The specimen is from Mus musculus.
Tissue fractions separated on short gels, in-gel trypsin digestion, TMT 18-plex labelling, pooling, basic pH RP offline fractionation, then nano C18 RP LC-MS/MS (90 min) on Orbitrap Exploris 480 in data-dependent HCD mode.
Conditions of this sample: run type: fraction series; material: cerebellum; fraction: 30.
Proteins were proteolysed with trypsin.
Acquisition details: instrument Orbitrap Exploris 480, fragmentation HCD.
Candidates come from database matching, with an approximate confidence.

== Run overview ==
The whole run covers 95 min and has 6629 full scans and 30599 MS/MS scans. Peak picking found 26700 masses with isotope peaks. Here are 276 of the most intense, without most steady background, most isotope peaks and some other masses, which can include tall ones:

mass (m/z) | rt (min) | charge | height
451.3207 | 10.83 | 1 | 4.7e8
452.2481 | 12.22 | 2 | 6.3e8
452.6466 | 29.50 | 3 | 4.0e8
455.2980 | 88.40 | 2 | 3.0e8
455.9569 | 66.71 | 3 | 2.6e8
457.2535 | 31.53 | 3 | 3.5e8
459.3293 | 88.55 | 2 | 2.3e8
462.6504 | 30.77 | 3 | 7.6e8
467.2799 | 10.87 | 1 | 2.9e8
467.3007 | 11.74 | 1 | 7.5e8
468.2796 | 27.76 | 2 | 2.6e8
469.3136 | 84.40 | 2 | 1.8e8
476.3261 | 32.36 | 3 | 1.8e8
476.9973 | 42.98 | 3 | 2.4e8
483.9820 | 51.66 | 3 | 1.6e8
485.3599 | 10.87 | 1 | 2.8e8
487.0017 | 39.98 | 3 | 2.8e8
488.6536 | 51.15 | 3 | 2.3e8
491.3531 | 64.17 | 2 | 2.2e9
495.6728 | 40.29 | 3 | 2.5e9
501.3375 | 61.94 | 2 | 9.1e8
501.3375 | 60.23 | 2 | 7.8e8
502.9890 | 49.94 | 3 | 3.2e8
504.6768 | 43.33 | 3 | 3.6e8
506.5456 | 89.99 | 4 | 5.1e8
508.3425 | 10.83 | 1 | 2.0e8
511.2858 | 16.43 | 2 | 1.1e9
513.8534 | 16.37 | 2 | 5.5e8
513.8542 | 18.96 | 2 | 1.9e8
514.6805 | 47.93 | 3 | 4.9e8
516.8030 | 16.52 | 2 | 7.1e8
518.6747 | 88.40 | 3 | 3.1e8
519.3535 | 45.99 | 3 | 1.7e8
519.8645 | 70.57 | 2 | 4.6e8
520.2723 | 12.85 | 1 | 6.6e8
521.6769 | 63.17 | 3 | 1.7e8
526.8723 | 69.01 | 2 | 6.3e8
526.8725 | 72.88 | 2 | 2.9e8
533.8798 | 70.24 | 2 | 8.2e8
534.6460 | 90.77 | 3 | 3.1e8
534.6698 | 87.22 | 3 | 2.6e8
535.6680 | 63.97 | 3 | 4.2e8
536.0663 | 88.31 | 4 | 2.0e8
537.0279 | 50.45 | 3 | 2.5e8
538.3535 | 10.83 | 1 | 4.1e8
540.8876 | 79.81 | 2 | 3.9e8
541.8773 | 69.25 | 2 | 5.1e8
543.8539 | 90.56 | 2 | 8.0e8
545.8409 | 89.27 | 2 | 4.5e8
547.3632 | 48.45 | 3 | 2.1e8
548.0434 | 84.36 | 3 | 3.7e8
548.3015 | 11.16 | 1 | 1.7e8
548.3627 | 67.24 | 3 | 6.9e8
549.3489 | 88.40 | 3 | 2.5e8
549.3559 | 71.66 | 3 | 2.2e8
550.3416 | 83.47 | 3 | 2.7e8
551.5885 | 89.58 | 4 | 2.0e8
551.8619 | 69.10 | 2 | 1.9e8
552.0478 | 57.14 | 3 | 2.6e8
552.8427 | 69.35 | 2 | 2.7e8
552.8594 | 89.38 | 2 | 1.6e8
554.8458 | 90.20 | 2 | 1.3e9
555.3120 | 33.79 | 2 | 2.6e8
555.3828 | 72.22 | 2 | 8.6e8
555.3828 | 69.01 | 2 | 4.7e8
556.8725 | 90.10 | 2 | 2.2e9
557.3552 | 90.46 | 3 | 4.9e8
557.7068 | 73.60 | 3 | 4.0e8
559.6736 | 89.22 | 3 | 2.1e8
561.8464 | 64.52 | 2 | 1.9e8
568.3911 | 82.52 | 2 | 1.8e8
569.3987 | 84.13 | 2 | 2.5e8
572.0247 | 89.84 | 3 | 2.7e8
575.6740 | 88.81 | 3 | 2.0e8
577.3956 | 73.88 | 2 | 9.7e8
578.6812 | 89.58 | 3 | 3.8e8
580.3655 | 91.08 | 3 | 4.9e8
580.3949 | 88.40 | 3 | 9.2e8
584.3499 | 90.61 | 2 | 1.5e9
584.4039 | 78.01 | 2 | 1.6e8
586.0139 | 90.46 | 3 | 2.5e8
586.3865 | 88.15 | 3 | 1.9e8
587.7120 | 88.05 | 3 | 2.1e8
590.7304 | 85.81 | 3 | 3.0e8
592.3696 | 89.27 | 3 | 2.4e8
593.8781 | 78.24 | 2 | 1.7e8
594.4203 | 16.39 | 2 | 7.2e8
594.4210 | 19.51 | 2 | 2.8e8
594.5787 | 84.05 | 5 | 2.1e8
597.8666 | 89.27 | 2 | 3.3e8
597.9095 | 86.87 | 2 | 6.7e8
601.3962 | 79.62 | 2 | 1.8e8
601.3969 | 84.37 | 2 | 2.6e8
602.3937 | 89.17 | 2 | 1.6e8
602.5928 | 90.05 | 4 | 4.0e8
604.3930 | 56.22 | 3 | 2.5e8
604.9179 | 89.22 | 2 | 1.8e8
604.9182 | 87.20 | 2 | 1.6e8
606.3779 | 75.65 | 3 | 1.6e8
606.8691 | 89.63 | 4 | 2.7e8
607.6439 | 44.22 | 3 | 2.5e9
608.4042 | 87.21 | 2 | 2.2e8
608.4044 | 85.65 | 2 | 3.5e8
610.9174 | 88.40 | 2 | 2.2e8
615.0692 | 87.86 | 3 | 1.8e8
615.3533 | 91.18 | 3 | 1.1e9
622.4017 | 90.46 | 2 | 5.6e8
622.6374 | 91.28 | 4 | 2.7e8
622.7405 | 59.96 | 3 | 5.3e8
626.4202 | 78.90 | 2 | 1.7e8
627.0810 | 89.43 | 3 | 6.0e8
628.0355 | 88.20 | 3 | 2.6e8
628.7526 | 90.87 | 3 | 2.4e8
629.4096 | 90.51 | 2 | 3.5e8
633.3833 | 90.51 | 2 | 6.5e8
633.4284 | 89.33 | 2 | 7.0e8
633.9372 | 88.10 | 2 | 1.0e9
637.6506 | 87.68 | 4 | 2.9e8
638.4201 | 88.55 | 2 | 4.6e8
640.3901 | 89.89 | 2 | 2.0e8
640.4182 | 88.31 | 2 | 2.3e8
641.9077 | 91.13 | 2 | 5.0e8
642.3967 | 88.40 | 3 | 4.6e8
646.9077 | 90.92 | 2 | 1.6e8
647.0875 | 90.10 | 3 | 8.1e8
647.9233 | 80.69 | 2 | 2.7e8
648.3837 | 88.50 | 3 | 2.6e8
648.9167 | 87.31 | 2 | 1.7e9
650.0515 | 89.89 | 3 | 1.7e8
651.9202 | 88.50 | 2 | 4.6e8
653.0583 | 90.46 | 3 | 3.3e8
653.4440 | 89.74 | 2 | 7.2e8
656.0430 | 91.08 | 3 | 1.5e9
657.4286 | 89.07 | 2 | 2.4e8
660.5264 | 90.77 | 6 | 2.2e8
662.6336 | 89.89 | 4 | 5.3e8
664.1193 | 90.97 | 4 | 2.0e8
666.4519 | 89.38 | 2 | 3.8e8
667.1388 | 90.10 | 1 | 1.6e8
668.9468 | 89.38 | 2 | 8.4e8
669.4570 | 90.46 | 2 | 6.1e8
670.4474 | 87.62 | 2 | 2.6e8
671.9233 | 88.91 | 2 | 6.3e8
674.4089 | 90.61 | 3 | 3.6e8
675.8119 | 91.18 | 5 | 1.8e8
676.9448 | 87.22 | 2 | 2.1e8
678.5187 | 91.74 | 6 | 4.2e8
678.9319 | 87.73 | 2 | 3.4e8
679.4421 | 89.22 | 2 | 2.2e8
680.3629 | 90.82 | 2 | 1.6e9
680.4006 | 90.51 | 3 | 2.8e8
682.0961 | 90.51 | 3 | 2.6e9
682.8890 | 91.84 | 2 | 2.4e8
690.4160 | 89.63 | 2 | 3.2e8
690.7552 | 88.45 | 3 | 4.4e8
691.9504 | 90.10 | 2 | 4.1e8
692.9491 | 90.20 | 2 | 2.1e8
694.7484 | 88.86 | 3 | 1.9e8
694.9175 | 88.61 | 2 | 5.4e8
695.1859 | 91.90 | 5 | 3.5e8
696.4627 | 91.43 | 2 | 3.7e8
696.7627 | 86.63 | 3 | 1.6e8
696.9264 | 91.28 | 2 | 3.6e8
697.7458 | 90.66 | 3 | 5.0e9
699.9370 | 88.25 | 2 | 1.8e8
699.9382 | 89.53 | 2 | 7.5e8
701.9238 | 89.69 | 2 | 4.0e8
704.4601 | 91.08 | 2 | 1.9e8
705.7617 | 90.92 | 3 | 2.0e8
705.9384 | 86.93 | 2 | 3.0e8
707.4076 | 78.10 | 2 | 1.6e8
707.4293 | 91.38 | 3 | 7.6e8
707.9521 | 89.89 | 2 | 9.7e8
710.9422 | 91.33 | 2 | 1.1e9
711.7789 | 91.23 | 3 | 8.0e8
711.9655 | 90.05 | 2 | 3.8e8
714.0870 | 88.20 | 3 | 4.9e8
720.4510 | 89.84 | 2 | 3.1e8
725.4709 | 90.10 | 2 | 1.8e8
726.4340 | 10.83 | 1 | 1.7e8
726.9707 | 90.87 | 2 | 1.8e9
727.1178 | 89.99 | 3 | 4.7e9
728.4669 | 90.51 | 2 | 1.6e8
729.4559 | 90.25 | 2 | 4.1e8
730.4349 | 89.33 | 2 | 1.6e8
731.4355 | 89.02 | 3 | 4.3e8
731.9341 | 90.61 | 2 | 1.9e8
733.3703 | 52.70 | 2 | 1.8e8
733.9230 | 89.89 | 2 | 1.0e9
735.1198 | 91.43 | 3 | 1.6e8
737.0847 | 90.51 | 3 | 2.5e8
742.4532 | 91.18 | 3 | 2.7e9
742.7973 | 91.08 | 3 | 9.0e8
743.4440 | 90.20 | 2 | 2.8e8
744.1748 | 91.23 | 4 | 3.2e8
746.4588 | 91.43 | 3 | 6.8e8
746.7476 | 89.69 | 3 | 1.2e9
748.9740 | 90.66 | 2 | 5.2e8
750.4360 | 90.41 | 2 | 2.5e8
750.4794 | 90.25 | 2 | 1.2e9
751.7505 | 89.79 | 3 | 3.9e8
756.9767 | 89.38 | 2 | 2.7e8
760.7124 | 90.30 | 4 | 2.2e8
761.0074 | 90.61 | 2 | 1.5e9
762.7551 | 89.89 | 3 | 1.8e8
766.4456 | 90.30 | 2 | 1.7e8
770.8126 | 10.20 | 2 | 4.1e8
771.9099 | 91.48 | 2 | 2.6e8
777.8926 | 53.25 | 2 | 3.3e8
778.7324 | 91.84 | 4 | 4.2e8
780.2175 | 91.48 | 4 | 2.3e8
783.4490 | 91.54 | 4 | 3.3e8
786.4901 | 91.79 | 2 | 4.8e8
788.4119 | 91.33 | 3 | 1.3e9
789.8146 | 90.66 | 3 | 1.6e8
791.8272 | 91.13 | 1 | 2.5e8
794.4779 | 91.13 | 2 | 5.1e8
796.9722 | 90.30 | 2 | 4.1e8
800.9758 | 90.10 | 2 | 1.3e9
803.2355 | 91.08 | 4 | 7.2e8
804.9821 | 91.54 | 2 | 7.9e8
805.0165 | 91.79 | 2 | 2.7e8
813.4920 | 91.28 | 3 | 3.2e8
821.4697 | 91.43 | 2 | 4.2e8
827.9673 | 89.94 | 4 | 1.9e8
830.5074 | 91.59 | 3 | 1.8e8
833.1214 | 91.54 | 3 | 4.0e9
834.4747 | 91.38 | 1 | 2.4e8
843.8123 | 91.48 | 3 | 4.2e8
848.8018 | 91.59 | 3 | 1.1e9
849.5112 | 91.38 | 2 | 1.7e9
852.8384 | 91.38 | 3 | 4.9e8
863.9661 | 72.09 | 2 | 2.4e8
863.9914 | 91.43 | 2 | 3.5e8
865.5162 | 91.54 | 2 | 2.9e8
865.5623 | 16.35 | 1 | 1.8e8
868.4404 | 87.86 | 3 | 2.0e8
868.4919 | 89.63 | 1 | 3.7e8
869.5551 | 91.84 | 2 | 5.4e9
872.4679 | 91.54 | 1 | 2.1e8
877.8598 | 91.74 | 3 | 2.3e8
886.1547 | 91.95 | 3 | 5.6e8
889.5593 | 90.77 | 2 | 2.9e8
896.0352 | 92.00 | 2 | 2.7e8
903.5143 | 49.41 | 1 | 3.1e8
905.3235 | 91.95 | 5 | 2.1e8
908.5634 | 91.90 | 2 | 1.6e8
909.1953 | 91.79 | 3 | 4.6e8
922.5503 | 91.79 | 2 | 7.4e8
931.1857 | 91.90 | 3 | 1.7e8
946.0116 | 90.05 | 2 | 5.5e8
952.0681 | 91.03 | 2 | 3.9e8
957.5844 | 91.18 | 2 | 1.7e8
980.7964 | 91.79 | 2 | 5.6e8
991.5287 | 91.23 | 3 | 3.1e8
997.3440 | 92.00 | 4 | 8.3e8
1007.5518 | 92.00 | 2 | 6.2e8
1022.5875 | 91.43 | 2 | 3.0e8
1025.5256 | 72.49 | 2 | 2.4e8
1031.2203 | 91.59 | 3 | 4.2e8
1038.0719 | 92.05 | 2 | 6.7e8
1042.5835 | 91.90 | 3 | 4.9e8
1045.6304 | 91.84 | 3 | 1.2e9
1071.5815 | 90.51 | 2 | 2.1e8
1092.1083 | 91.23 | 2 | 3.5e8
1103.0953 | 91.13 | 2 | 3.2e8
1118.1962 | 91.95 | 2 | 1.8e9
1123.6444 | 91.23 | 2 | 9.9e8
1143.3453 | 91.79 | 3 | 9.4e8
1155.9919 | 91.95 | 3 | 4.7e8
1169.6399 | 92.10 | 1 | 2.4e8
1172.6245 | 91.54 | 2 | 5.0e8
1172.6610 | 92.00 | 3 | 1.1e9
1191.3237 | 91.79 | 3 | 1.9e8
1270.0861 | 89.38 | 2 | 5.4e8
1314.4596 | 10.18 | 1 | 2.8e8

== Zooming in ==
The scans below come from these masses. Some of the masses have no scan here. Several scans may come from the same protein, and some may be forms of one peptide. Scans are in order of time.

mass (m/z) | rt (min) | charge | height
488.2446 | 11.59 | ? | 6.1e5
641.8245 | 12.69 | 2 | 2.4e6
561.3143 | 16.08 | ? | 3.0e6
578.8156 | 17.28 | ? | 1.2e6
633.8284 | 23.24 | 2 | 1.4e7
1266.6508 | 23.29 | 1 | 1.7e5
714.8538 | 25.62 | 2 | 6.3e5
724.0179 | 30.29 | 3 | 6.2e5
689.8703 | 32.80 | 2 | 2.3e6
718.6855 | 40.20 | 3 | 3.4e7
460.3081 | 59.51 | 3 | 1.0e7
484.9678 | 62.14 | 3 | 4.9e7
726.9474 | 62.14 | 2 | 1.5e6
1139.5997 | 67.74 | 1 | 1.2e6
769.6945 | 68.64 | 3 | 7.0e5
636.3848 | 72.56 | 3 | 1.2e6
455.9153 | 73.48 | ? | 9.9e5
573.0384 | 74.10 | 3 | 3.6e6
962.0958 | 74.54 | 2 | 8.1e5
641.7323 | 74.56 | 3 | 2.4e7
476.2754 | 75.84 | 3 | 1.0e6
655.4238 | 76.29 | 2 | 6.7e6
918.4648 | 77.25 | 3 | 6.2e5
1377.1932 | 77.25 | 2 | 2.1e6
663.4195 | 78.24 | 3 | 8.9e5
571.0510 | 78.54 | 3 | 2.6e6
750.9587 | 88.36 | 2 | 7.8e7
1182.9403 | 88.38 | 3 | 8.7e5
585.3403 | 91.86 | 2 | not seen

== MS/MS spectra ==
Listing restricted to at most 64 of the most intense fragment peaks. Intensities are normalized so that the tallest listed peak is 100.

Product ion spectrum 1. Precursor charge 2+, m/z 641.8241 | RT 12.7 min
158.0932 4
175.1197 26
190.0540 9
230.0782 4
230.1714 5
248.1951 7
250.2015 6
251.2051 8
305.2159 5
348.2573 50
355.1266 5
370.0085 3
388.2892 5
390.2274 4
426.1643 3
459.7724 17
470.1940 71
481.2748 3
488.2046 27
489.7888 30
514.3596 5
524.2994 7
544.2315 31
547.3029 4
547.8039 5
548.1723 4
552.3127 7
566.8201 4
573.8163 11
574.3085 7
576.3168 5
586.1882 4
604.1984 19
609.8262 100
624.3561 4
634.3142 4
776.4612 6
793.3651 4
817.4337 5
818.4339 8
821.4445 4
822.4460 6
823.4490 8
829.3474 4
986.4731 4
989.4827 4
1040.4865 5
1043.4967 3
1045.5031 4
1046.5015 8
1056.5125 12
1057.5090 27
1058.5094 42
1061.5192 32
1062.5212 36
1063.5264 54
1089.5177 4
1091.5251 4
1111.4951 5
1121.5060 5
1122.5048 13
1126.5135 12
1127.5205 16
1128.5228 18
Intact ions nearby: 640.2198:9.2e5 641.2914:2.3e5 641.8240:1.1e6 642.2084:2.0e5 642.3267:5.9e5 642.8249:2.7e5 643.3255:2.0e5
Explained peaks: 175.1197 y1, 489.7888 y6++, 547.3029 y7++, 190.0540 b1, 158.0932 y1-NH3, 776.4612 y4-NH3, 481.2748 y6-NH3++, 355.1266 b3-CH4SO, 426.1643 b4-CH4SO, 609.8262 prec-CH4SO++, 305.2159 whole tag, 547.8039 y7++ isotope
Best hit: (ac)-M(ox)DNAGK(tmtpro)ER
Probability: 0.90

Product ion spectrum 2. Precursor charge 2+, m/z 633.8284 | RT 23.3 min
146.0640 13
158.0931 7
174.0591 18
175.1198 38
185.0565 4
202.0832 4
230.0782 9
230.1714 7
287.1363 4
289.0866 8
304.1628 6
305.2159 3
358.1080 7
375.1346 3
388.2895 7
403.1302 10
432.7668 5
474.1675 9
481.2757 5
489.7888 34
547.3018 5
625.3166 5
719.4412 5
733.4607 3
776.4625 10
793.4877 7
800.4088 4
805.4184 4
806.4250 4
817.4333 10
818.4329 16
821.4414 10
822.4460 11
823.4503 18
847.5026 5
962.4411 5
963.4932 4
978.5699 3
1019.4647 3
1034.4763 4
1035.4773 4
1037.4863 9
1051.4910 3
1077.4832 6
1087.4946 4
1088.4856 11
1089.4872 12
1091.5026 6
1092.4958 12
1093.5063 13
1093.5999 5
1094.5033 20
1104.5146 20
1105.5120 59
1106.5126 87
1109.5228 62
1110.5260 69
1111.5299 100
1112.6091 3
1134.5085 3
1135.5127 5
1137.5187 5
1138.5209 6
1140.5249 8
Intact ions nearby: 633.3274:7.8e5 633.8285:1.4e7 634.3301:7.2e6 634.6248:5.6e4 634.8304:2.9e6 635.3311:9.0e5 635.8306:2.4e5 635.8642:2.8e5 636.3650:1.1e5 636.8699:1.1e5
Against scan 1, the neutral mass is about 15.99 Da lighter. Shared peaks include scan 1's y1, y6++ and y7++. Moved by the same mass: scan 1's b1 to 174.0591.
Explained peaks: 175.1198 y1, 304.1628 y2, 793.4877 y4, 432.7668 y5++, 978.5699 y6, 489.7888 y6++, 1093.5999 y7, 547.3018 y7++, 174.0591 b1, 289.0866 b2, 403.1302 b3, 474.1675 b4, 963.4932 b6, 158.0931 y1-NH3, 287.1363 y2-NH3, 719.4412 y3-NH3, 776.4625 y4-NH3, 847.5026 y5-NH3, 481.2757 y6-NH3++, 146.0640 a1, 375.1346 a3, 625.3166 prec-NH3++, 305.2159 whole tag
Best hit: (ac)-MDNAGK(tmtpro)ER
Probability: 0.99

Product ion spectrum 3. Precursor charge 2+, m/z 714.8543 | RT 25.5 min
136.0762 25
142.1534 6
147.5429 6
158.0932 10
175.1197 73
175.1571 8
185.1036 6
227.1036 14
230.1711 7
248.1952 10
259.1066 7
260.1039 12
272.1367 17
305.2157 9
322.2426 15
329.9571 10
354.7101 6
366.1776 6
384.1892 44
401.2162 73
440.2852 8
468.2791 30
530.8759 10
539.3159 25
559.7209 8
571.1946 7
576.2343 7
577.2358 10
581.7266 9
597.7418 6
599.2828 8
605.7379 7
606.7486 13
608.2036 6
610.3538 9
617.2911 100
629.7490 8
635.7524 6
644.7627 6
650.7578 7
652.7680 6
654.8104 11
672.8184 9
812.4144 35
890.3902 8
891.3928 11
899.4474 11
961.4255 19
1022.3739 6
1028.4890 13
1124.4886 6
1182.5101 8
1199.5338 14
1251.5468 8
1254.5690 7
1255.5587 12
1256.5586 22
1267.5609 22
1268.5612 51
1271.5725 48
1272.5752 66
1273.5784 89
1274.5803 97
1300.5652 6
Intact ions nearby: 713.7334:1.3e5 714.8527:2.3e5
Explained peaks: 175.1197 y1, 401.2162 y3, 617.2911 y5, 890.3902 y8, 961.4255 y9, 468.2791 b1, 539.3159 b2, 610.3538 b3, 812.4144 b5, 899.4474 b6, 1028.4890 b7, 158.0932 y1-NH3, 384.1892 y3-NH3, 599.2828 y5-H2O, 440.2852 a1, 227.1036 internal EP, 136.0762 Imm-Y, 305.2157 whole tag
Best hit: (tmtpro)-YAASDSEPER
Probability: 0.99

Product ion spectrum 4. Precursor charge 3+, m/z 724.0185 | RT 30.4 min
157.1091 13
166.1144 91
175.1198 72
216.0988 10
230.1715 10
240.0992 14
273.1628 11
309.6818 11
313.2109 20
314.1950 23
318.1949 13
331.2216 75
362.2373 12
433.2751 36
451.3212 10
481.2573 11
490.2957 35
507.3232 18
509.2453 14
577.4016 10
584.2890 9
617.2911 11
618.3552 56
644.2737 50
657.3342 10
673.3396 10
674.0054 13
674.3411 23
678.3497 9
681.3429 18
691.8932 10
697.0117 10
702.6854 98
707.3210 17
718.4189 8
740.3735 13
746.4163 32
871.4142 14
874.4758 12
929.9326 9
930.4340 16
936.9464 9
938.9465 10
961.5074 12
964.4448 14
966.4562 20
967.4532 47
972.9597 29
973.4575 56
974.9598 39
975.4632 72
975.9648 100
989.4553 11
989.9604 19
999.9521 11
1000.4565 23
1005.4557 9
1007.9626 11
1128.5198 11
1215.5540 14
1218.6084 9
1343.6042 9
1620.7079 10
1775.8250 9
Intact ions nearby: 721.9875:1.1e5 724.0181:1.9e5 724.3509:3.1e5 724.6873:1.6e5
Explained peaks: 175.1198 y1, 331.2216 y2, 166.1144 y2++, 273.1628 y4++, 362.2373 b1, 433.2751 b2, 490.2957 b3, 618.3552 b4, 746.4163 b5, 874.4758 b6, 961.5074 b7, 1218.6084 b9, 157.1091 y1-H2O, 313.2109 y2-H2O, 314.1950 y2-NH3, 657.3342 y5-NH3, 1775.8250 b14-CH4SO, 989.4553 b15-H2O++, 989.9604 b15-NH3++, 718.4189 a5, 702.6854 prec-CH4SO+++
Best hit: (tmtpro)-GAGQQQSQEM(ox)MEVDRR
Probability: 0.50
Could also be: (tmtpro)-GAGQQQSQEMM(ox)EVDRR [0.50]
Localization is not certain.

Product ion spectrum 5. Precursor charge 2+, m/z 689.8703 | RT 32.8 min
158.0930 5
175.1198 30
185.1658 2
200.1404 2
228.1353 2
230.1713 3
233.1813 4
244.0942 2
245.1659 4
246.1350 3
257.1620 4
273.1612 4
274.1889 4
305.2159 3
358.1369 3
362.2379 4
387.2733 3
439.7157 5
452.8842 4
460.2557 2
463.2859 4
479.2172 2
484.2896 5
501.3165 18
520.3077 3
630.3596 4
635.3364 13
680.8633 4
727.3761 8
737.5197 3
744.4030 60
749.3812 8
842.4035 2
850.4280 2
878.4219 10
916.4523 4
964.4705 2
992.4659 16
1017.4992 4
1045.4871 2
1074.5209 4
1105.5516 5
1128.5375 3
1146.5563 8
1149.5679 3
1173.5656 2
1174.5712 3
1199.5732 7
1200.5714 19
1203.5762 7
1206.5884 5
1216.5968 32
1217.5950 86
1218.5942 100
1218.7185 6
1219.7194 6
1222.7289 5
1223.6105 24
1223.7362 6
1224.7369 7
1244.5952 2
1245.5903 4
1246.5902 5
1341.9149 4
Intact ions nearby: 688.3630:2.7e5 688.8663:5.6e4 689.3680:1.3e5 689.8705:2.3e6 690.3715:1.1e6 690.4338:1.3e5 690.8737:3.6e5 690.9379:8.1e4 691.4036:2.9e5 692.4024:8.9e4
Explained peaks: 175.1198 y1, 274.1889 y2, 387.2733 y3, 501.3165 y4, 630.3596 y5, 744.4030 y6, 916.4523 y8, 1017.4992 y9, 362.2379 b1, 463.2859 b2, 520.3077 b3, 635.3364 b4, 749.3812 b5, 878.4219 b6, 992.4659 b7, 1105.5516 b8, 158.0930 y1-NH3, 257.1620 y2-NH3, 484.2896 y4-NH3, 727.3761 y6-NH3, 842.4035 y7-NH3, 850.4280 a6, 964.4705 a7, 680.8633 prec-H2O++, 358.1369 internal NEN, 305.2159 whole tag
Best hit: (tmtpro)-GTGDNENLVR
Probability: 0.99

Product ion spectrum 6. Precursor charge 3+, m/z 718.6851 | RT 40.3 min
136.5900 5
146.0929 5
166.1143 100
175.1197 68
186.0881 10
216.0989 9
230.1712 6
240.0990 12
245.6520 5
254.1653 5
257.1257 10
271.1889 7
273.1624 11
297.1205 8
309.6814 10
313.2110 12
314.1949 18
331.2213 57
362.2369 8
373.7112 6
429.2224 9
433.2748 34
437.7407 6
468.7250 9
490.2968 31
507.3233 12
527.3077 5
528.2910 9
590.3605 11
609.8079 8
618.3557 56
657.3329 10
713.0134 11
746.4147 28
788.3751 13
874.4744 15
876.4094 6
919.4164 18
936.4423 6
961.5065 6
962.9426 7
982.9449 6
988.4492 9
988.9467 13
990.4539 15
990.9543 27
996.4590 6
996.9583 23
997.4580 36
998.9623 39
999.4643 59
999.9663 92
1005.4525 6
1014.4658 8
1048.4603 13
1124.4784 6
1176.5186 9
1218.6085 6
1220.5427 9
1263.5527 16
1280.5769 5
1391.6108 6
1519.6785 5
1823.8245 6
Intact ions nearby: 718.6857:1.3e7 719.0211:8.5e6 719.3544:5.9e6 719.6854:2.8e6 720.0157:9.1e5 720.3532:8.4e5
Explained peaks: 175.1197 y1, 331.2213 y2, 166.1143 y2++, 273.1624 y4++, 936.4423 y7, 468.7250 y7++, 1280.5769 y10, 362.2369 b1, 433.2748 b2, 490.2968 b3, 618.3557 b4, 746.4147 b5, 874.4744 b6, 961.5065 b7, 1218.6085 b9, 1823.8245 b14, 313.2110 y2-H2O, 314.1949 y2-NH3, 429.2224 y3-NH3, 527.3077 y4-H2O, 528.2910 y4-NH3, 657.3329 y5-NH3, 788.3751 y6-NH3, 919.4164 y7-NH3, 1048.4603 y8-NH3, 1176.5186 y9-NH3, 1263.5527 y10-NH3, 1391.6108 y11-NH3, 1519.6785 y12-NH3, 590.3605 a4, 713.0134 prec-NH3+++, 186.0881 internal GQ, 216.0989 internal QS, 257.1257 internal QQ
Best hit: (tmtpro)-GAGQQQSQEMMEVDRR
Probability: 0.99

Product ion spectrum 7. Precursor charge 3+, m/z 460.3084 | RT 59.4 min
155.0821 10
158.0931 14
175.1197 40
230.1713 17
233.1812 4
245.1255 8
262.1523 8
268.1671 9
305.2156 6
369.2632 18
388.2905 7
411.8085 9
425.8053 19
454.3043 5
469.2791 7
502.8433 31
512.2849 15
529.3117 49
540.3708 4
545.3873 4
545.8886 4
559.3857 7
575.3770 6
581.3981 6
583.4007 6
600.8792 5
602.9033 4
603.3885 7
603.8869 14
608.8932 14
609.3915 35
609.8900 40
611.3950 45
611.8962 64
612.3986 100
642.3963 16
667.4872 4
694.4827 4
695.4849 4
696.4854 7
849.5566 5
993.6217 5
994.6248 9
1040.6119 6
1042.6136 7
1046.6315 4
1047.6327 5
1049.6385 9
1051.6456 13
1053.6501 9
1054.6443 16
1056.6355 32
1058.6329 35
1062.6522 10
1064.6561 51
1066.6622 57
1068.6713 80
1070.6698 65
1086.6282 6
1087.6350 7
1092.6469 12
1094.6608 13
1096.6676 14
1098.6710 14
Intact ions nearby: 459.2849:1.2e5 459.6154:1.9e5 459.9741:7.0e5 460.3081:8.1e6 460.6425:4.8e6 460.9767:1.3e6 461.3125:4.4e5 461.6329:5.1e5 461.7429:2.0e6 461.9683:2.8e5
Explained peaks: 175.1197 y1, 262.1523 y2, 529.3117 y5, 642.3963 y6, 369.2632 b1++, 425.8053 b2++, 502.8433 b4++, 559.3857 b5++, 602.9033 b6++, 158.0931 y1-NH3, 245.1255 y2-NH3, 512.2849 y5-NH3, 454.3043 prec-H2O+++, 268.1671 internal IPG, 305.2156 whole tag
Best hit: (tmtpro)-K(tmtpro)IPGISR
Probability: 0.90
Could also be: (tmtpro)-K(tmtpro)IPVASR [0.05]
The fragments do not clearly separate these candidates.

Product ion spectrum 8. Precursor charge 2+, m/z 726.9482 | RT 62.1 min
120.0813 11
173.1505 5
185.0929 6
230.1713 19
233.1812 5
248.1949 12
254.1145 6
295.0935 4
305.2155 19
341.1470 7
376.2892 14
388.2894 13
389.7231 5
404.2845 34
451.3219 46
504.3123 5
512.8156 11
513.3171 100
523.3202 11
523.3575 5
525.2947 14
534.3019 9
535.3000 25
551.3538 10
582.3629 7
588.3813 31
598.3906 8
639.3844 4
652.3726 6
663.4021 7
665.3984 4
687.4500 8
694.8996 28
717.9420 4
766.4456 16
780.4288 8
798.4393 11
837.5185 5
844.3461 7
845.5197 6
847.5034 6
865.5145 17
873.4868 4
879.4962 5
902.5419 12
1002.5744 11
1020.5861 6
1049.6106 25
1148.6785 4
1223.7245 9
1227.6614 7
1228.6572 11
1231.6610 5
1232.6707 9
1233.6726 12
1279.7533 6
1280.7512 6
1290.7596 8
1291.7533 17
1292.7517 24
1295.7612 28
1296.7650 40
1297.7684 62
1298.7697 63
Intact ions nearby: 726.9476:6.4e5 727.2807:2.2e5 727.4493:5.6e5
Explained peaks: 451.3219 y1, 588.3813 y2, 687.4500 y3, 845.5197 y5, 902.5419 y6, 1049.6106 y7, 404.2845 b1, 551.3538 b2, 665.3984 b4, 766.4456 b5, 865.5145 b6, 1002.5744 b7, 847.5034 b6-H2O, 376.2892 a1, 523.3575 a2, 837.5185 a6, 717.9420 prec-H2O++, 120.0813 Imm-F, 305.2155 whole tag
Best hit: (tmtpro)-VFGGTVHK(tmtpro)
Probability: 0.99

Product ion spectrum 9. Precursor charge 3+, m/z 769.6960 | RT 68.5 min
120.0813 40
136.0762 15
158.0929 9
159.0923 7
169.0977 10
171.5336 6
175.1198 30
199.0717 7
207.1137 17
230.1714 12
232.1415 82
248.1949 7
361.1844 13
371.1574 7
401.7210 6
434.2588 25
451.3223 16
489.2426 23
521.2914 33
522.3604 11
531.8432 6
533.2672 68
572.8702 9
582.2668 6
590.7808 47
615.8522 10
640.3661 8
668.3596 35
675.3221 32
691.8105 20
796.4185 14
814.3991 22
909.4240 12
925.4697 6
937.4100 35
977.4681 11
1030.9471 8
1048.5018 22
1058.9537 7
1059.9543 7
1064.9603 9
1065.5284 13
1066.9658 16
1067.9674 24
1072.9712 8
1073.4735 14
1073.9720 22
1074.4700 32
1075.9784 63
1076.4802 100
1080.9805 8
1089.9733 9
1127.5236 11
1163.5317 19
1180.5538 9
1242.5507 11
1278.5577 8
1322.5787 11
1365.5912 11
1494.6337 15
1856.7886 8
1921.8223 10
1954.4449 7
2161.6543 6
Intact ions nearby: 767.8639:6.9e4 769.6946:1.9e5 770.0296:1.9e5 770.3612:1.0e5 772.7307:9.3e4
Explained peaks: 175.1198 y1, 232.1415 y2, 361.1844 y3, 489.2426 y4, 675.3221 y5, 1065.5284 y8, 533.2672 y8++, 1180.5538 y9, 590.7808 y9++, 691.8105 y11++, 937.4100 y15++, 434.2588 b1, 521.2914 b2, 668.3596 b3, 796.4185 b4, 925.4697 b5, 1127.5236 b7, 1242.5507 b8, 158.0929 y1-NH3, 814.3991 y6-NH3, 977.4681 y7-NH3, 1048.5018 y8-NH3, 1163.5317 y9-NH3, 582.2668 y9-NH3++, 1278.5577 y10-NH3, 1365.5912 y11-NH3, 1494.6337 y12-NH3, 1856.7886 y15-NH3, 640.3661 a3, 120.0813 Imm-F, 136.0762 Imm-Y, 159.0923 Imm-W
Best hit: (tmtpro)-ESFQESDDAYRWQEGR
Probability: 0.99

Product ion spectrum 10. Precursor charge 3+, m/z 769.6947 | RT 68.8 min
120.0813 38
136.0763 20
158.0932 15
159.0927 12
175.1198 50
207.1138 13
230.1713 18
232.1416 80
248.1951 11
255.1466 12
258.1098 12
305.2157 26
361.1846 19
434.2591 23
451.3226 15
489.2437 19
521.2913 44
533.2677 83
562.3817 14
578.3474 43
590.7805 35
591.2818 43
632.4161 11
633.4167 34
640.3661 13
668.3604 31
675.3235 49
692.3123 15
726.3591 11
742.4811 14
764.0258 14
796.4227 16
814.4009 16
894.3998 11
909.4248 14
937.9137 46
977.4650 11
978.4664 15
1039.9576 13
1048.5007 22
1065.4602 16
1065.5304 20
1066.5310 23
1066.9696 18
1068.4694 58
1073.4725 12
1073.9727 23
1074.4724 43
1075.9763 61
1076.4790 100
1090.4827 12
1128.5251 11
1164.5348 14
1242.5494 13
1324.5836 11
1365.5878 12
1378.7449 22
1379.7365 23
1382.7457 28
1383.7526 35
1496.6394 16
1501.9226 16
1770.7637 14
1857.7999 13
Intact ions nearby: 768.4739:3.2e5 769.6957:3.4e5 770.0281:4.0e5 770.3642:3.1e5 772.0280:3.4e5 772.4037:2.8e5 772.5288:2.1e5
Same precursor as scan 9 and at about the same time. Recurring here: scan 9's y1, y2, y3, y4, y5, y8, y8++ and y9++.
Explained peaks: 175.1198 y1, 232.1416 y2, 361.1846 y3, 489.2437 y4, 675.3235 y5, 1065.5304 y8, 533.2677 y8++, 590.7805 y9++, 434.2591 b1, 521.2913 b2, 668.3604 b3, 796.4227 b4, 1242.5494 b8, 158.0932 y1-NH3, 814.4009 y6-NH3, 977.4650 y7-NH3, 1048.5007 y8-NH3, 1365.5878 y11-NH3, 640.3661 a3, 764.0258 prec-NH3+++, 258.1098 internal QE, 120.0813 Imm-F, 136.0763 Imm-Y, 159.0927 Imm-W, 305.2157 whole tag, 591.2818 y9++ isotope, 1066.5310 y8 isotope
Best hit: (tmtpro)-ESFQESDDAYRWQEGR
Probability: 0.99

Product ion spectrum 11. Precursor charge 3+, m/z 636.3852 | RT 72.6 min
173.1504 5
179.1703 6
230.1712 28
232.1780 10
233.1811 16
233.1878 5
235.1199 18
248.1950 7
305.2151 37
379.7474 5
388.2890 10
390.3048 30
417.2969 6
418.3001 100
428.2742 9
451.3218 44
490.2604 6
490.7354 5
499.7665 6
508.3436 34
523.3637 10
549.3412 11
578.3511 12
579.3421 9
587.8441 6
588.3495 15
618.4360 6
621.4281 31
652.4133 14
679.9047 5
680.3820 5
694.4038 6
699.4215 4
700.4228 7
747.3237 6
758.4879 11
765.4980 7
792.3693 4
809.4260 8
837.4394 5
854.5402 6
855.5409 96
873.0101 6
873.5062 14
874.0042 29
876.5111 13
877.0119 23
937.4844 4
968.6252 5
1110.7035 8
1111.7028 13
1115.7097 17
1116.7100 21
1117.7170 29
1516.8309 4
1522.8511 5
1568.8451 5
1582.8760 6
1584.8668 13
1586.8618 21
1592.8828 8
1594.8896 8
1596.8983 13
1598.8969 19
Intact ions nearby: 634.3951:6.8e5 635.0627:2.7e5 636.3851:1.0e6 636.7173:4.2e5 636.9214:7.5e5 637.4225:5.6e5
Explained peaks: 451.3218 y1, 679.9047 y6++, 418.3001 b1, 549.3412 b2, 680.3820 b3, 809.4260 b4, 937.4844 b5, 390.3048 a1, 305.2151 whole tag
Best hit: (tmtpro)-LMMEQSK(tmtpro)K(tmtpro)
Probability: 0.99

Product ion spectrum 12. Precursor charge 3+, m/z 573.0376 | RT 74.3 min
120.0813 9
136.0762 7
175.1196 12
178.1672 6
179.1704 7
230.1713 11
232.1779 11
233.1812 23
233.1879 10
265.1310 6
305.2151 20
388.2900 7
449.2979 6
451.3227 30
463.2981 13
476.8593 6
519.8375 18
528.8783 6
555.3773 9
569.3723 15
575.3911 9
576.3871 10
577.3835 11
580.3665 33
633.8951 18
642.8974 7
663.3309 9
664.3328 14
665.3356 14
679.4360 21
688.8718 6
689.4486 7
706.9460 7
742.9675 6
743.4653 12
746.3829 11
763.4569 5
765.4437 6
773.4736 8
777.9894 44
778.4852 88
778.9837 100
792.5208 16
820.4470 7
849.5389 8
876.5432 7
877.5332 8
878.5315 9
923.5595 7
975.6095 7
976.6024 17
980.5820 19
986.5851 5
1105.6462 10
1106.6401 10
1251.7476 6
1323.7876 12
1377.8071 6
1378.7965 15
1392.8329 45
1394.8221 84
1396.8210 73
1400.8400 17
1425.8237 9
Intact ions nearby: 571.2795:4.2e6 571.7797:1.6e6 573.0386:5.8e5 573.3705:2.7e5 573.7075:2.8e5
Explained peaks: 451.3227 y1, 580.3665 y2, 679.4360 y3, 792.5208 y4, 923.5595 y5, 980.5820 y6, 463.2981 b3++, 519.8375 b4++, 569.3723 b5++, 633.8951 b6++, 305.2151 whole tag
Best hit: (tmtpro)-K(tmtpro)GMLVEK(tmtpro)
Probability: 0.99

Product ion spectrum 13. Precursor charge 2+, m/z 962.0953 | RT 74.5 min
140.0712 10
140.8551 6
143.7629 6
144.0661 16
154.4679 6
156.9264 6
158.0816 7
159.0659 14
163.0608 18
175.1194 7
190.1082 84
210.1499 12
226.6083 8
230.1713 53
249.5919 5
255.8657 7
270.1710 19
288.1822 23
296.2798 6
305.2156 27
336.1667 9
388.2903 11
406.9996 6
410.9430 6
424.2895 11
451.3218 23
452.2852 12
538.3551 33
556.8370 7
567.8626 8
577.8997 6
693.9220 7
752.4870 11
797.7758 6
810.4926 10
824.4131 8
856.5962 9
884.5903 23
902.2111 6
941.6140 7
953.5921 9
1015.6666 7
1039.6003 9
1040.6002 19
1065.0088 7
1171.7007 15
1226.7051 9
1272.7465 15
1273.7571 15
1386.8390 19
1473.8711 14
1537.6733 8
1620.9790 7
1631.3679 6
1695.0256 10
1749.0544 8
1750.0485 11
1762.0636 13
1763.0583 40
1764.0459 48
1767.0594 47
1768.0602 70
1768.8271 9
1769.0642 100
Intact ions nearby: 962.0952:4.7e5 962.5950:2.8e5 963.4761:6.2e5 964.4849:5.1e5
Explained peaks: 451.3218 y1, 538.3551 y2, 752.4870 y4, 1039.6003 y7, 452.2852 b1, 884.5903 b2, 941.6140 b3, 1171.7007 b5, 1272.7465 b6, 424.2895 a1, 856.5962 a2, 305.2156 whole tag, 1273.7571 b6 isotope
Best hit: (tmtpro)-FK(tmtpro)GTETISK(tmtpro)
Probability: 0.99

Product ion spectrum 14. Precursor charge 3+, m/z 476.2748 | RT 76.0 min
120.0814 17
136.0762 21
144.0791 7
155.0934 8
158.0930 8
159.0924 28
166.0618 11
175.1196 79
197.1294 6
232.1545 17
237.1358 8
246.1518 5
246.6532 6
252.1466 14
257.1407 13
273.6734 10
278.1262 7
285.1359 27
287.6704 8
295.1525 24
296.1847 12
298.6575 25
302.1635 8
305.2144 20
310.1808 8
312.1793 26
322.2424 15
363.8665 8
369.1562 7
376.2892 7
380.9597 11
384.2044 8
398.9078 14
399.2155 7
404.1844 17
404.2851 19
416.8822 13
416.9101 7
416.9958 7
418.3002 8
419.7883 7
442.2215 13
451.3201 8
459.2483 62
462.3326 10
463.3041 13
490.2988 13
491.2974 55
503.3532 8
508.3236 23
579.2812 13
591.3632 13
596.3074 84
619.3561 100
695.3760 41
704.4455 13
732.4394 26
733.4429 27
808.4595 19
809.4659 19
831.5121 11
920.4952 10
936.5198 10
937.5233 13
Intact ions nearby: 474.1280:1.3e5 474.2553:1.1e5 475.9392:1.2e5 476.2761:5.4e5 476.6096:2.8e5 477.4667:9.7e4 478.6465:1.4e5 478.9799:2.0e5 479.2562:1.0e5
Explained peaks: 175.1196 y1, 312.1793 y2, 459.2483 y3, 596.3074 y4, 298.6575 y4++, 695.3760 y5, 808.4595 y6, 936.5198 y7, 491.2974 b1, 619.3561 b2, 732.4394 b3, 831.5121 b4, 158.0930 y1-NH3, 295.1525 y2-NH3, 442.2215 y3-NH3, 579.2812 y4-NH3, 463.3041 a1, 591.3632 a2, 704.4455 a3, 237.1358 internal VH, 257.1407 internal HF-CO, 285.1359 internal HF, 384.2044 internal VHF, 120.0814 Imm-F, 159.0924 Imm-W, 305.2144 whole tag, 809.4659 y6 isotope
Best hit: (tmtpro)-WQIVHFHR
Probability: 0.99

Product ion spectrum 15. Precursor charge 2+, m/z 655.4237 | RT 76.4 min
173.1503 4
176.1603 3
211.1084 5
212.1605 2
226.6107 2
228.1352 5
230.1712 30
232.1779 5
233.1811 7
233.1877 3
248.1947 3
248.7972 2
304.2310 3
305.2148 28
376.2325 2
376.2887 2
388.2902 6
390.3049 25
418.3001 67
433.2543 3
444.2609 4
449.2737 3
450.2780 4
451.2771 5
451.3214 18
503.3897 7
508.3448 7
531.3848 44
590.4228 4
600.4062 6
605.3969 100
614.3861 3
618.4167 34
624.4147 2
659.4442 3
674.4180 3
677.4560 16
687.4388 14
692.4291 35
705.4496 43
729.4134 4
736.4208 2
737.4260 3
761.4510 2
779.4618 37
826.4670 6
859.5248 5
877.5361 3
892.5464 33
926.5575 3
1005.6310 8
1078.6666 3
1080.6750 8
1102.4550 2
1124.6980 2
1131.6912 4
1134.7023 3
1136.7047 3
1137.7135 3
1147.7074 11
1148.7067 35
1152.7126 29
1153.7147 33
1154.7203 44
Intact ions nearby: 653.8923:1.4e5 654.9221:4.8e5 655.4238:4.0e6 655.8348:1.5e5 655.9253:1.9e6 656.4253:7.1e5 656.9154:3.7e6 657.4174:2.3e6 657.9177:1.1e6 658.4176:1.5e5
Explained peaks: 451.3214 y1, 508.3448 y2, 605.3969 y3, 692.4291 y4, 779.4618 y5, 892.5464 y6, 418.3001 b1, 531.3848 b2, 618.4167 b3, 705.4496 b4, 859.5248 b6, 674.4180 y4-H2O, 761.4510 y5-H2O, 600.4062 b3-H2O, 687.4388 b4-H2O, 390.3049 a1, 503.3897 a2, 590.4228 a3, 677.4560 a4, 305.2148 whole tag
Best hit: (tmtpro)-LLSSPGK(tmtpro)
Probability: 0.99

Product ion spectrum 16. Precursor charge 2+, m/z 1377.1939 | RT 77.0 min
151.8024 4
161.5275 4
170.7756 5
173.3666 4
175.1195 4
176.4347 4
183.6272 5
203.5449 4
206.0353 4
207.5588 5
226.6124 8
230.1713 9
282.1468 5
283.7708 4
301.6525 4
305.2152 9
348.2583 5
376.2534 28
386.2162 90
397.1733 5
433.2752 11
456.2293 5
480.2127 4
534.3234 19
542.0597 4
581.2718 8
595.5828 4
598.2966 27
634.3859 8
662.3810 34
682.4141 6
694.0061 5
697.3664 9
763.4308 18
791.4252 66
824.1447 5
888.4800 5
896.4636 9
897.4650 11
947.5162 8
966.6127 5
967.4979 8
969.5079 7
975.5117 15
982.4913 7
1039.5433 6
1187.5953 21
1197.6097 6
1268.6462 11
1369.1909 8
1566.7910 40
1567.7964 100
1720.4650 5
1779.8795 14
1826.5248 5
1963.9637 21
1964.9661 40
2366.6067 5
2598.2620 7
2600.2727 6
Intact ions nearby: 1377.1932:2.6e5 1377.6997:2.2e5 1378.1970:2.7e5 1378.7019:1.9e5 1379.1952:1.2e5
Explained peaks: 175.1195 y1, 386.2162 y4, 598.2966 y6, 697.3664 y7, 896.4636 y9, 967.4979 y10, 1566.7910 y17, 376.2534 b1, 433.2752 b2, 534.3234 b3, 662.3810 b4, 791.4252 b5, 888.4800 b6, 975.5117 b7, 1187.5953 b9, 581.2718 y6-NH3, 348.2583 a1, 634.3859 a4, 763.4308 a5, 947.5162 a7, 282.1468 internal PSP, 397.1733 internal PSPD, 305.2152 whole tag
Best hit: (tmtpro)-AGTQEPSPDPTTASAAAAQVPDGGPR
Probability: 0.99

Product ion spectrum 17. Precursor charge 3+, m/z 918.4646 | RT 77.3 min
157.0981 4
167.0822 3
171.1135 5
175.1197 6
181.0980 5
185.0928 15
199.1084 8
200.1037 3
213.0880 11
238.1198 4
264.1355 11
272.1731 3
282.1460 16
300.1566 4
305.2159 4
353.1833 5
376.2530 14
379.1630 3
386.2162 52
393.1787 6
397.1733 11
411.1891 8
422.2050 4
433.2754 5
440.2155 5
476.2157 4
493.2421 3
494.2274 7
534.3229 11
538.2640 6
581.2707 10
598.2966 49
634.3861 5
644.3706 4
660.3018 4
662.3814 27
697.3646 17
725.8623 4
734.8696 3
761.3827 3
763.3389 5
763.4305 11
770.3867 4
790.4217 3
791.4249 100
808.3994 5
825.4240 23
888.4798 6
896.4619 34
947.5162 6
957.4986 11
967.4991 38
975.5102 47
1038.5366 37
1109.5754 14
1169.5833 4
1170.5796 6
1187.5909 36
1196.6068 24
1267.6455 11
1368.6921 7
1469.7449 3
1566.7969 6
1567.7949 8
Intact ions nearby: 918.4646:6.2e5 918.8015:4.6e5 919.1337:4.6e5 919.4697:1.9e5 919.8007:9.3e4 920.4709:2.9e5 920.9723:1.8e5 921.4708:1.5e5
Same neutral mass as scan 16, in a different charge state and at about the same time. The peaks in common include scan 16's b9, y1, y4, y6, y7, y9, y10 and y17.
Explained peaks: 175.1197 y1, 272.1731 y2, 386.2162 y4, 598.2966 y6, 697.3646 y7, 825.4240 y8, 896.4619 y9, 967.4991 y10, 1038.5366 y11, 1109.5754 y12, 1196.6068 y13, 1267.6455 y14, 1368.6921 y15, 1469.7449 y16, 1566.7969 y17, 376.2530 b1, 433.2754 b2, 534.3229 b3, 662.3814 b4, 791.4249 b5, 888.4798 b6, 975.5102 b7, 1187.5909 b9, 581.2707 y6-NH3, 808.3994 y8-NH3, 644.3706 b4-H2O, 957.4986 b7-H2O, 1169.5833 b9-H2O, 634.3861 a4, 763.4305 a5, 947.5162 a7, 157.0981 internal PS-CO, 167.0822 internal PS-H2O, 171.1135 internal PT-CO, 181.0980 internal PT-H2O, 185.0928 internal PS, 199.1084 internal PT, 200.1037 internal AQ, 213.0880 internal PD, 264.1355 internal PSP-H2O, 282.1460 internal PSP, 300.1566 internal PTT, 397.1733 internal PSPD, 411.1891 internal EPSP, 440.2155 internal QVPD, 494.2274 internal PSPDP, 305.2159 whole tag, 1170.5796 b9-H2O isotope, 1567.7949 y17 isotope
Best hit: (tmtpro)-AGTQEPSPDPTTASAAAAQVPDGGPR
Probability: 0.99

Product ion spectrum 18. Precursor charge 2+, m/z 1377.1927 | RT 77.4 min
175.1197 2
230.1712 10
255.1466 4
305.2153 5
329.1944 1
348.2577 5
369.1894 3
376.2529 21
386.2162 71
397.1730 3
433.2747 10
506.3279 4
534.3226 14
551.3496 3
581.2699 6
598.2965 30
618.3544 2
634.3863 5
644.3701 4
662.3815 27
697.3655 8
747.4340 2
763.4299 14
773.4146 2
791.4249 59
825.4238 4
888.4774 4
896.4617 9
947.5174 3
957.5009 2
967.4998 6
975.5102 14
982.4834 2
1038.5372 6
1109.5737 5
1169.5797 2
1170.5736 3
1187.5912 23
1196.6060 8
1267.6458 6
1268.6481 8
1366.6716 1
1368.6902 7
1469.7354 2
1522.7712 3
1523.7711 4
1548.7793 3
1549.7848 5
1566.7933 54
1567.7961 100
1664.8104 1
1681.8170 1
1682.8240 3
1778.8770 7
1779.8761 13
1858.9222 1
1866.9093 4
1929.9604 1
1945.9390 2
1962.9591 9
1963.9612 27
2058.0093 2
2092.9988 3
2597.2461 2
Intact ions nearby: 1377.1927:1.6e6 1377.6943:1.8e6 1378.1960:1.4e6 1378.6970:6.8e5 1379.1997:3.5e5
The same neutral mass as scan 17, at another charge and at about the same time. Shared peaks include that scan's y10, y11, y12, y13, y14, y15, y16 and y17.
Explained peaks: 175.1197 y1, 329.1944 y3, 386.2162 y4, 598.2965 y6, 697.3655 y7, 825.4238 y8, 896.4617 y9, 967.4998 y10, 1038.5372 y11, 1109.5737 y12, 1196.6060 y13, 1267.6458 y14, 1368.6902 y15, 1469.7354 y16, 1566.7933 y17, 1681.8170 y18, 1778.8770 y19, 1962.9591 y21, 376.2529 b1, 433.2747 b2, 534.3226 b3, 662.3815 b4, 791.4249 b5, 888.4774 b6, 975.5102 b7, 1187.5912 b9, 255.1466 y2-NH3, 369.1894 y4-NH3, 581.2699 y6-NH3, 1548.7793 y17-H2O, 1945.9390 y21-NH3, 644.3701 b4-H2O, 773.4146 b5-H2O, 957.5009 b7-H2O, 1169.5797 b9-H2O, 1170.5736 b9-NH3, 348.2577 a1, 506.3279 a3, 634.3863 a4, 763.4299 a5, 947.5174 a7, 397.1730 internal PSPD, 305.2153 whole tag, 1268.6481 y14 isotope, 1567.7961 y17 isotope, 1779.8761 y19 isotope
Best hit: (tmtpro)-AGTQEPSPDPTTASAAAAQVPDGGPR
Probability: 0.99

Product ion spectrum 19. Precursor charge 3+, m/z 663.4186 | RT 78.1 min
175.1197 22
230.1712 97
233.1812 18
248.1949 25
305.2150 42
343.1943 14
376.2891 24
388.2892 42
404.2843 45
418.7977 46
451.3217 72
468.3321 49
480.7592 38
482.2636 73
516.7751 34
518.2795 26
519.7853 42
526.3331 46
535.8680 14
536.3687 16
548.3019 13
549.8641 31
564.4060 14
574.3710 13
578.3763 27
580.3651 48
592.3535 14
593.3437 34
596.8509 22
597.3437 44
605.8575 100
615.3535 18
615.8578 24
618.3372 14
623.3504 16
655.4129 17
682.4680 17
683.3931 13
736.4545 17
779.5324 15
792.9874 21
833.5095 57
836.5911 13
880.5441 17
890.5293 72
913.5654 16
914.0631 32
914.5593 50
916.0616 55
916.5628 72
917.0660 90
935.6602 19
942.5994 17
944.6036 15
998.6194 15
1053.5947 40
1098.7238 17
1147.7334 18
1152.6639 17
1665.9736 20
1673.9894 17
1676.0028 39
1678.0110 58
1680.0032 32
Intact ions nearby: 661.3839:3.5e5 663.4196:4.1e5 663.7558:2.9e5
Explained peaks: 451.3217 y1, 580.3651 y2, 736.4545 y4, 833.5095 y5, 890.5293 y6, 1053.5947 y7, 1152.6639 y8, 792.9874 y9++, 404.2843 b1, 836.5911 b2, 418.7977 b2++, 935.6602 b3, 468.3321 b3++, 1098.7238 b4, 549.8641 b4++, 578.3763 b5++, 655.4129 b7++, 376.2891 a1, 305.2150 whole tag
Best hit: (tmtpro)-VK(tmtpro)VYGPGVEK(tmtpro)
Probability: 0.99

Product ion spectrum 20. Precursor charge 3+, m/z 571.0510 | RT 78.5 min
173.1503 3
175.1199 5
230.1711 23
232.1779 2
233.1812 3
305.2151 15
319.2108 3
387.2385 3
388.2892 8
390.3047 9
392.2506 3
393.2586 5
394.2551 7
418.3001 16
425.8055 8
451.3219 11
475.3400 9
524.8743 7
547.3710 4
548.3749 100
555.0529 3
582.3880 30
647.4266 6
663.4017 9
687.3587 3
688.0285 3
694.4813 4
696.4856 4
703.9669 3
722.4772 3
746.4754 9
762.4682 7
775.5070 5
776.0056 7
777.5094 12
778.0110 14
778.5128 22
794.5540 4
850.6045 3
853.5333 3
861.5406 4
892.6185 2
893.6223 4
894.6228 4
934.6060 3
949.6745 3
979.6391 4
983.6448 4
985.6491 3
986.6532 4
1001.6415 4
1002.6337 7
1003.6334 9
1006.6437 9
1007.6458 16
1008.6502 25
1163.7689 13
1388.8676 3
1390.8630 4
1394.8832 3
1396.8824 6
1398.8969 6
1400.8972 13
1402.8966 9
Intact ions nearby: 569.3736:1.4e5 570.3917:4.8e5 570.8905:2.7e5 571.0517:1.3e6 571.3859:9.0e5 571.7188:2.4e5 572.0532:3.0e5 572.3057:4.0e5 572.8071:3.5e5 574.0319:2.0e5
Explained peaks: 451.3219 y1, 548.3749 y2, 663.4017 y3, 762.4682 y4, 861.5406 y5, 647.4266 y6++, 418.3001 b1, 850.6045 b2, 425.8055 b2++, 949.6745 b3, 475.3400 b3++, 524.8743 b4++, 1163.7689 b5, 582.3880 b5++, 390.3047 a1, 746.4754 internal K(tmtpro)VVD, 305.2151 whole tag
Best hit: (tmtpro)-IK(tmtpro)VVDPK(tmtpro)
Probability: 0.99

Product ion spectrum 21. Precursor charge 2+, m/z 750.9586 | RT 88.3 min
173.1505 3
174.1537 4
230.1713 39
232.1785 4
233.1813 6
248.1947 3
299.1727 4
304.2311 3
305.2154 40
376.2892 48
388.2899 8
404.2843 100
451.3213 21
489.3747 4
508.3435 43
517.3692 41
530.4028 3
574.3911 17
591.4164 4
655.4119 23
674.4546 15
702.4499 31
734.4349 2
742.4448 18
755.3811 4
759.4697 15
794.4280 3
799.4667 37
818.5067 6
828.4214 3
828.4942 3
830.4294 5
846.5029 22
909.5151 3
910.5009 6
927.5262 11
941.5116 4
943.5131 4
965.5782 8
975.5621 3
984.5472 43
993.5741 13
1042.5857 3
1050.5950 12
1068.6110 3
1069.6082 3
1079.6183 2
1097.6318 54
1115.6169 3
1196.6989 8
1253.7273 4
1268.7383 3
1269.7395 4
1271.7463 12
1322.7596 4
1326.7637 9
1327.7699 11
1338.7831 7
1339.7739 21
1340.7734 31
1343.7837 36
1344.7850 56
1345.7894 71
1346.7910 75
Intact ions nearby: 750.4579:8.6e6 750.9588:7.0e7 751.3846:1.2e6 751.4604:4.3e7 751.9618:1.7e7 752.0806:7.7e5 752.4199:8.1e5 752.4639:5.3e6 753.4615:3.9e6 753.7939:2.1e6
Explained peaks: 451.3213 y1, 508.3435 y2, 655.4119 y3, 742.4448 y4, 799.4667 y5, 927.5262 y6, 984.5472 y7, 1097.6318 y8, 404.2843 b1, 517.3692 b2, 574.3911 b3, 702.4499 b4, 759.4697 b5, 846.5029 b6, 993.5741 b7, 1050.5950 b8, 909.5151 y6-H2O, 910.5009 y6-NH3, 1079.6183 y8-H2O, 828.4942 b6-H2O, 975.5621 b7-H2O, 376.2892 a1, 489.3747 a2, 674.4546 a4, 818.5067 a6, 965.5782 a7, 299.1727 internal LGQ, 305.2154 whole tag
Best hit: (tmtpro)-VLGQGSFGK(tmtpro)
Probability: 0.99

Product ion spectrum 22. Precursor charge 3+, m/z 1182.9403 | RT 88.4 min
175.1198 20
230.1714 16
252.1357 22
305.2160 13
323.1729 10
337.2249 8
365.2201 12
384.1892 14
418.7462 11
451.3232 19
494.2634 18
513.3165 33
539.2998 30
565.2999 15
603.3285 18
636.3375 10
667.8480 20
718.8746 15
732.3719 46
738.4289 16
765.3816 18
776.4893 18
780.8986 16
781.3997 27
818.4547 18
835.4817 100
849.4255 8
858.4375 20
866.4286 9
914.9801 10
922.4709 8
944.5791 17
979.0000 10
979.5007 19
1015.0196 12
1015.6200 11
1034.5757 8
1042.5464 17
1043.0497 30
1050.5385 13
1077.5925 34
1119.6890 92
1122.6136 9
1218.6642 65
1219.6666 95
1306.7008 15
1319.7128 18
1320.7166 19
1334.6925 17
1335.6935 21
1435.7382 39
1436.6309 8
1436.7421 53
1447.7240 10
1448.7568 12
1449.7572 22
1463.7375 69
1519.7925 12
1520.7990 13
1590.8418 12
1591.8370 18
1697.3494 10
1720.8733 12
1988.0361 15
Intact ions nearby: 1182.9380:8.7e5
Explained peaks: 175.1198 y1, 513.3165 y4, 738.4289 y6, 835.4817 y7, 1034.5757 y9, 1218.6642 y11, 1319.7128 y12, 1448.7568 y13, 1519.7925 y14, 1590.8418 y15, 1042.5464 y20++, 1077.5925 b7, 539.2998 b7++, 603.3285 b8++, 1334.6925 b9, 667.8480 b9++, 1463.7375 b10, 732.3719 b10++, 780.8986 b11++, 979.0000 b15++, 818.4547 y7-NH3, 849.4255 b13-NH3++, 1306.7008 a9, 1435.7382 a10, 252.1357 internal PPG, 323.1729 internal QPP, 365.2201 internal PPGL, 384.1892 internal PSAQ, 494.2634 internal PPGLE, 565.2999 internal PPGLEA, 305.2160 whole tag, 781.3997 b11++ isotope, 979.5007 b15++ isotope, 1043.0497 y20++ isotope, 1219.6666 y11 isotope, 1320.7166 y12 isotope, 1335.6935 b9 isotope, 1436.7421 a10 isotope, 1520.7990 y14 isotope, 1591.8370 y15 isotope
Best hit: (tmtpro)-RSVVESDQEEPPGLEAAETPSAQPPQPLQR
Probability: 0.99

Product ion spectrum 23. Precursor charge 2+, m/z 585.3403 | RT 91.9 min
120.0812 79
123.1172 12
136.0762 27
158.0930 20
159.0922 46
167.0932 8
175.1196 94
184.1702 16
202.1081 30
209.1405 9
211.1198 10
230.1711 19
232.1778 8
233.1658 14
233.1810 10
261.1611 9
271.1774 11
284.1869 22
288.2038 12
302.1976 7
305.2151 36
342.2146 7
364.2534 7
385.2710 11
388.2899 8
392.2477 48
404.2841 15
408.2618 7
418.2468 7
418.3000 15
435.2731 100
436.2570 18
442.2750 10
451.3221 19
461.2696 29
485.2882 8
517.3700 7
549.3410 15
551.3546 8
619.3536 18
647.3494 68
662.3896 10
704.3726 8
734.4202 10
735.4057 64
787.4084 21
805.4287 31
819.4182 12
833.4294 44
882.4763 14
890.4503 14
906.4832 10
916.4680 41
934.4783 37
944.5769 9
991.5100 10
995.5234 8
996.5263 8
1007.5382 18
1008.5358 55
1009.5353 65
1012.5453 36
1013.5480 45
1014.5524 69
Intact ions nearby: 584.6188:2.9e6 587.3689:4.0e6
Explained peaks: 175.1196 y1, 288.2038 y2, 435.2731 y3, 734.4202 y6, 436.2570 b1, 549.3410 b2, 735.4057 b4, 882.4763 b5, 158.0930 y1-NH3, 271.1774 y2-NH3, 418.2468 y3-NH3, 408.2618 a1, 120.0812 Imm-F, 305.2151 whole tag
Best hit: (tmtpro)-MLADFLR
Probability: 0.98

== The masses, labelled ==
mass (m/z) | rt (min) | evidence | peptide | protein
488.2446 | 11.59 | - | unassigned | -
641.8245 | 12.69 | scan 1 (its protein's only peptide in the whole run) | (ac)-M(ox)DNAGK(tmtpro)ER | Napb (rests on one peptide)
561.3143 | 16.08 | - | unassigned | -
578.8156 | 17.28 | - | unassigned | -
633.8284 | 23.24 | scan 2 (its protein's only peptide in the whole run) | (ac)-MDNAGK(tmtpro)ER | Napb (rests on one peptide)
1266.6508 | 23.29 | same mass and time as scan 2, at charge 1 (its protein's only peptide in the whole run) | (ac)-MDNAGK(tmtpro)ER | Napb (rests on one peptide)
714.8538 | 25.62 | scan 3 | (tmtpro)-YAASDSEPER | Caskin1
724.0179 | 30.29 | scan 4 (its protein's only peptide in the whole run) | (tmtpro)-GAGQQQSQEM(ox)MEVDRR (site uncertain) | Ppp1r7 (rests on one peptide)
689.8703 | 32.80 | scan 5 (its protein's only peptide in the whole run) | (tmtpro)-GTGDNENLVR | Phf14 (rests on one peptide)
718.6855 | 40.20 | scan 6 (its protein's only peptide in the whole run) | (tmtpro)-GAGQQQSQEMMEVDRR | Ppp1r7 (rests on one peptide)
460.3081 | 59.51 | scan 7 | (tmtpro)-K(tmtpro)IPGISR | Gmps
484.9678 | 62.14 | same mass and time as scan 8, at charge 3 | (tmtpro)-VFGGTVHK(tmtpro) | Gmps
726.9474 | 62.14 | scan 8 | (tmtpro)-VFGGTVHK(tmtpro) | Gmps
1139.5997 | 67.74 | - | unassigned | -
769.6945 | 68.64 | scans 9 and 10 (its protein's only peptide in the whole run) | (tmtpro)-ESFQESDDAYRWQEGR | Tut7 (rests on one peptide)
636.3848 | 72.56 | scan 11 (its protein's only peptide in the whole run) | (tmtpro)-LMMEQSK(tmtpro)K(tmtpro) | Akap8l (rests on one peptide)
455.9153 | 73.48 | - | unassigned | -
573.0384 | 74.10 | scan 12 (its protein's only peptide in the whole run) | (tmtpro)-K(tmtpro)GMLVEK(tmtpro) | Lama4 (rests on one peptide)
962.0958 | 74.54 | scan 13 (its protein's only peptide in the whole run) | (tmtpro)-FK(tmtpro)GTETISK(tmtpro) | Fkbp3 (rests on one peptide)
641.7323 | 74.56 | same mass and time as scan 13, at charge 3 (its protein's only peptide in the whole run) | (tmtpro)-FK(tmtpro)GTETISK(tmtpro) | Fkbp3 (rests on one peptide)
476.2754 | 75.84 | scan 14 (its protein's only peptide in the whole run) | (tmtpro)-WQIVHFHR | Camk2a (rests on one peptide)
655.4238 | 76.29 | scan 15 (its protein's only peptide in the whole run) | (tmtpro)-LLSSPGK(tmtpro) | Slc4a8 (rests on one peptide)
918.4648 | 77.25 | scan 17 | (tmtpro)-AGTQEPSPDPTTASAAAAQVPDGGPR | a variant or close relative of Wnk2
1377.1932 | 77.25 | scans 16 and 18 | (tmtpro)-AGTQEPSPDPTTASAAAAQVPDGGPR | a variant or close relative of Wnk2
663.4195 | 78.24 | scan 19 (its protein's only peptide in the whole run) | (tmtpro)-VK(tmtpro)VYGPGVEK(tmtpro) | Flnc (rests on one peptide)
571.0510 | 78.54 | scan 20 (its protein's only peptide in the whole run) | (tmtpro)-IK(tmtpro)VVDPK(tmtpro) | Nhlrc2 (rests on one peptide)
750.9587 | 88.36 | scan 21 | (tmtpro)-VLGQGSFGK(tmtpro) | Rps6ka1 (or a close relative)
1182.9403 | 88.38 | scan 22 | (tmtpro)-RSVVESDQEEPPGLEAAETPSAQPPQPLQR | Wnk2
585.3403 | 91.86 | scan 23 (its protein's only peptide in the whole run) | (tmtpro)-MLADFLR | Rprd1a (rests on one peptide)

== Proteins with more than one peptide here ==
- Scans 7 and 8: 2 peptides of GMP synthase [glutamine-hydrolyzing] (Gmps, Q3THK7). These scans cover residues 113-120 and 671-677 of its 693 residues.
- Scans 16, 17, 18 and 22: 2 peptides of Serine/threonine-protein kinase WNK2 (Wnk2, Q3UH66) or of its close relatives.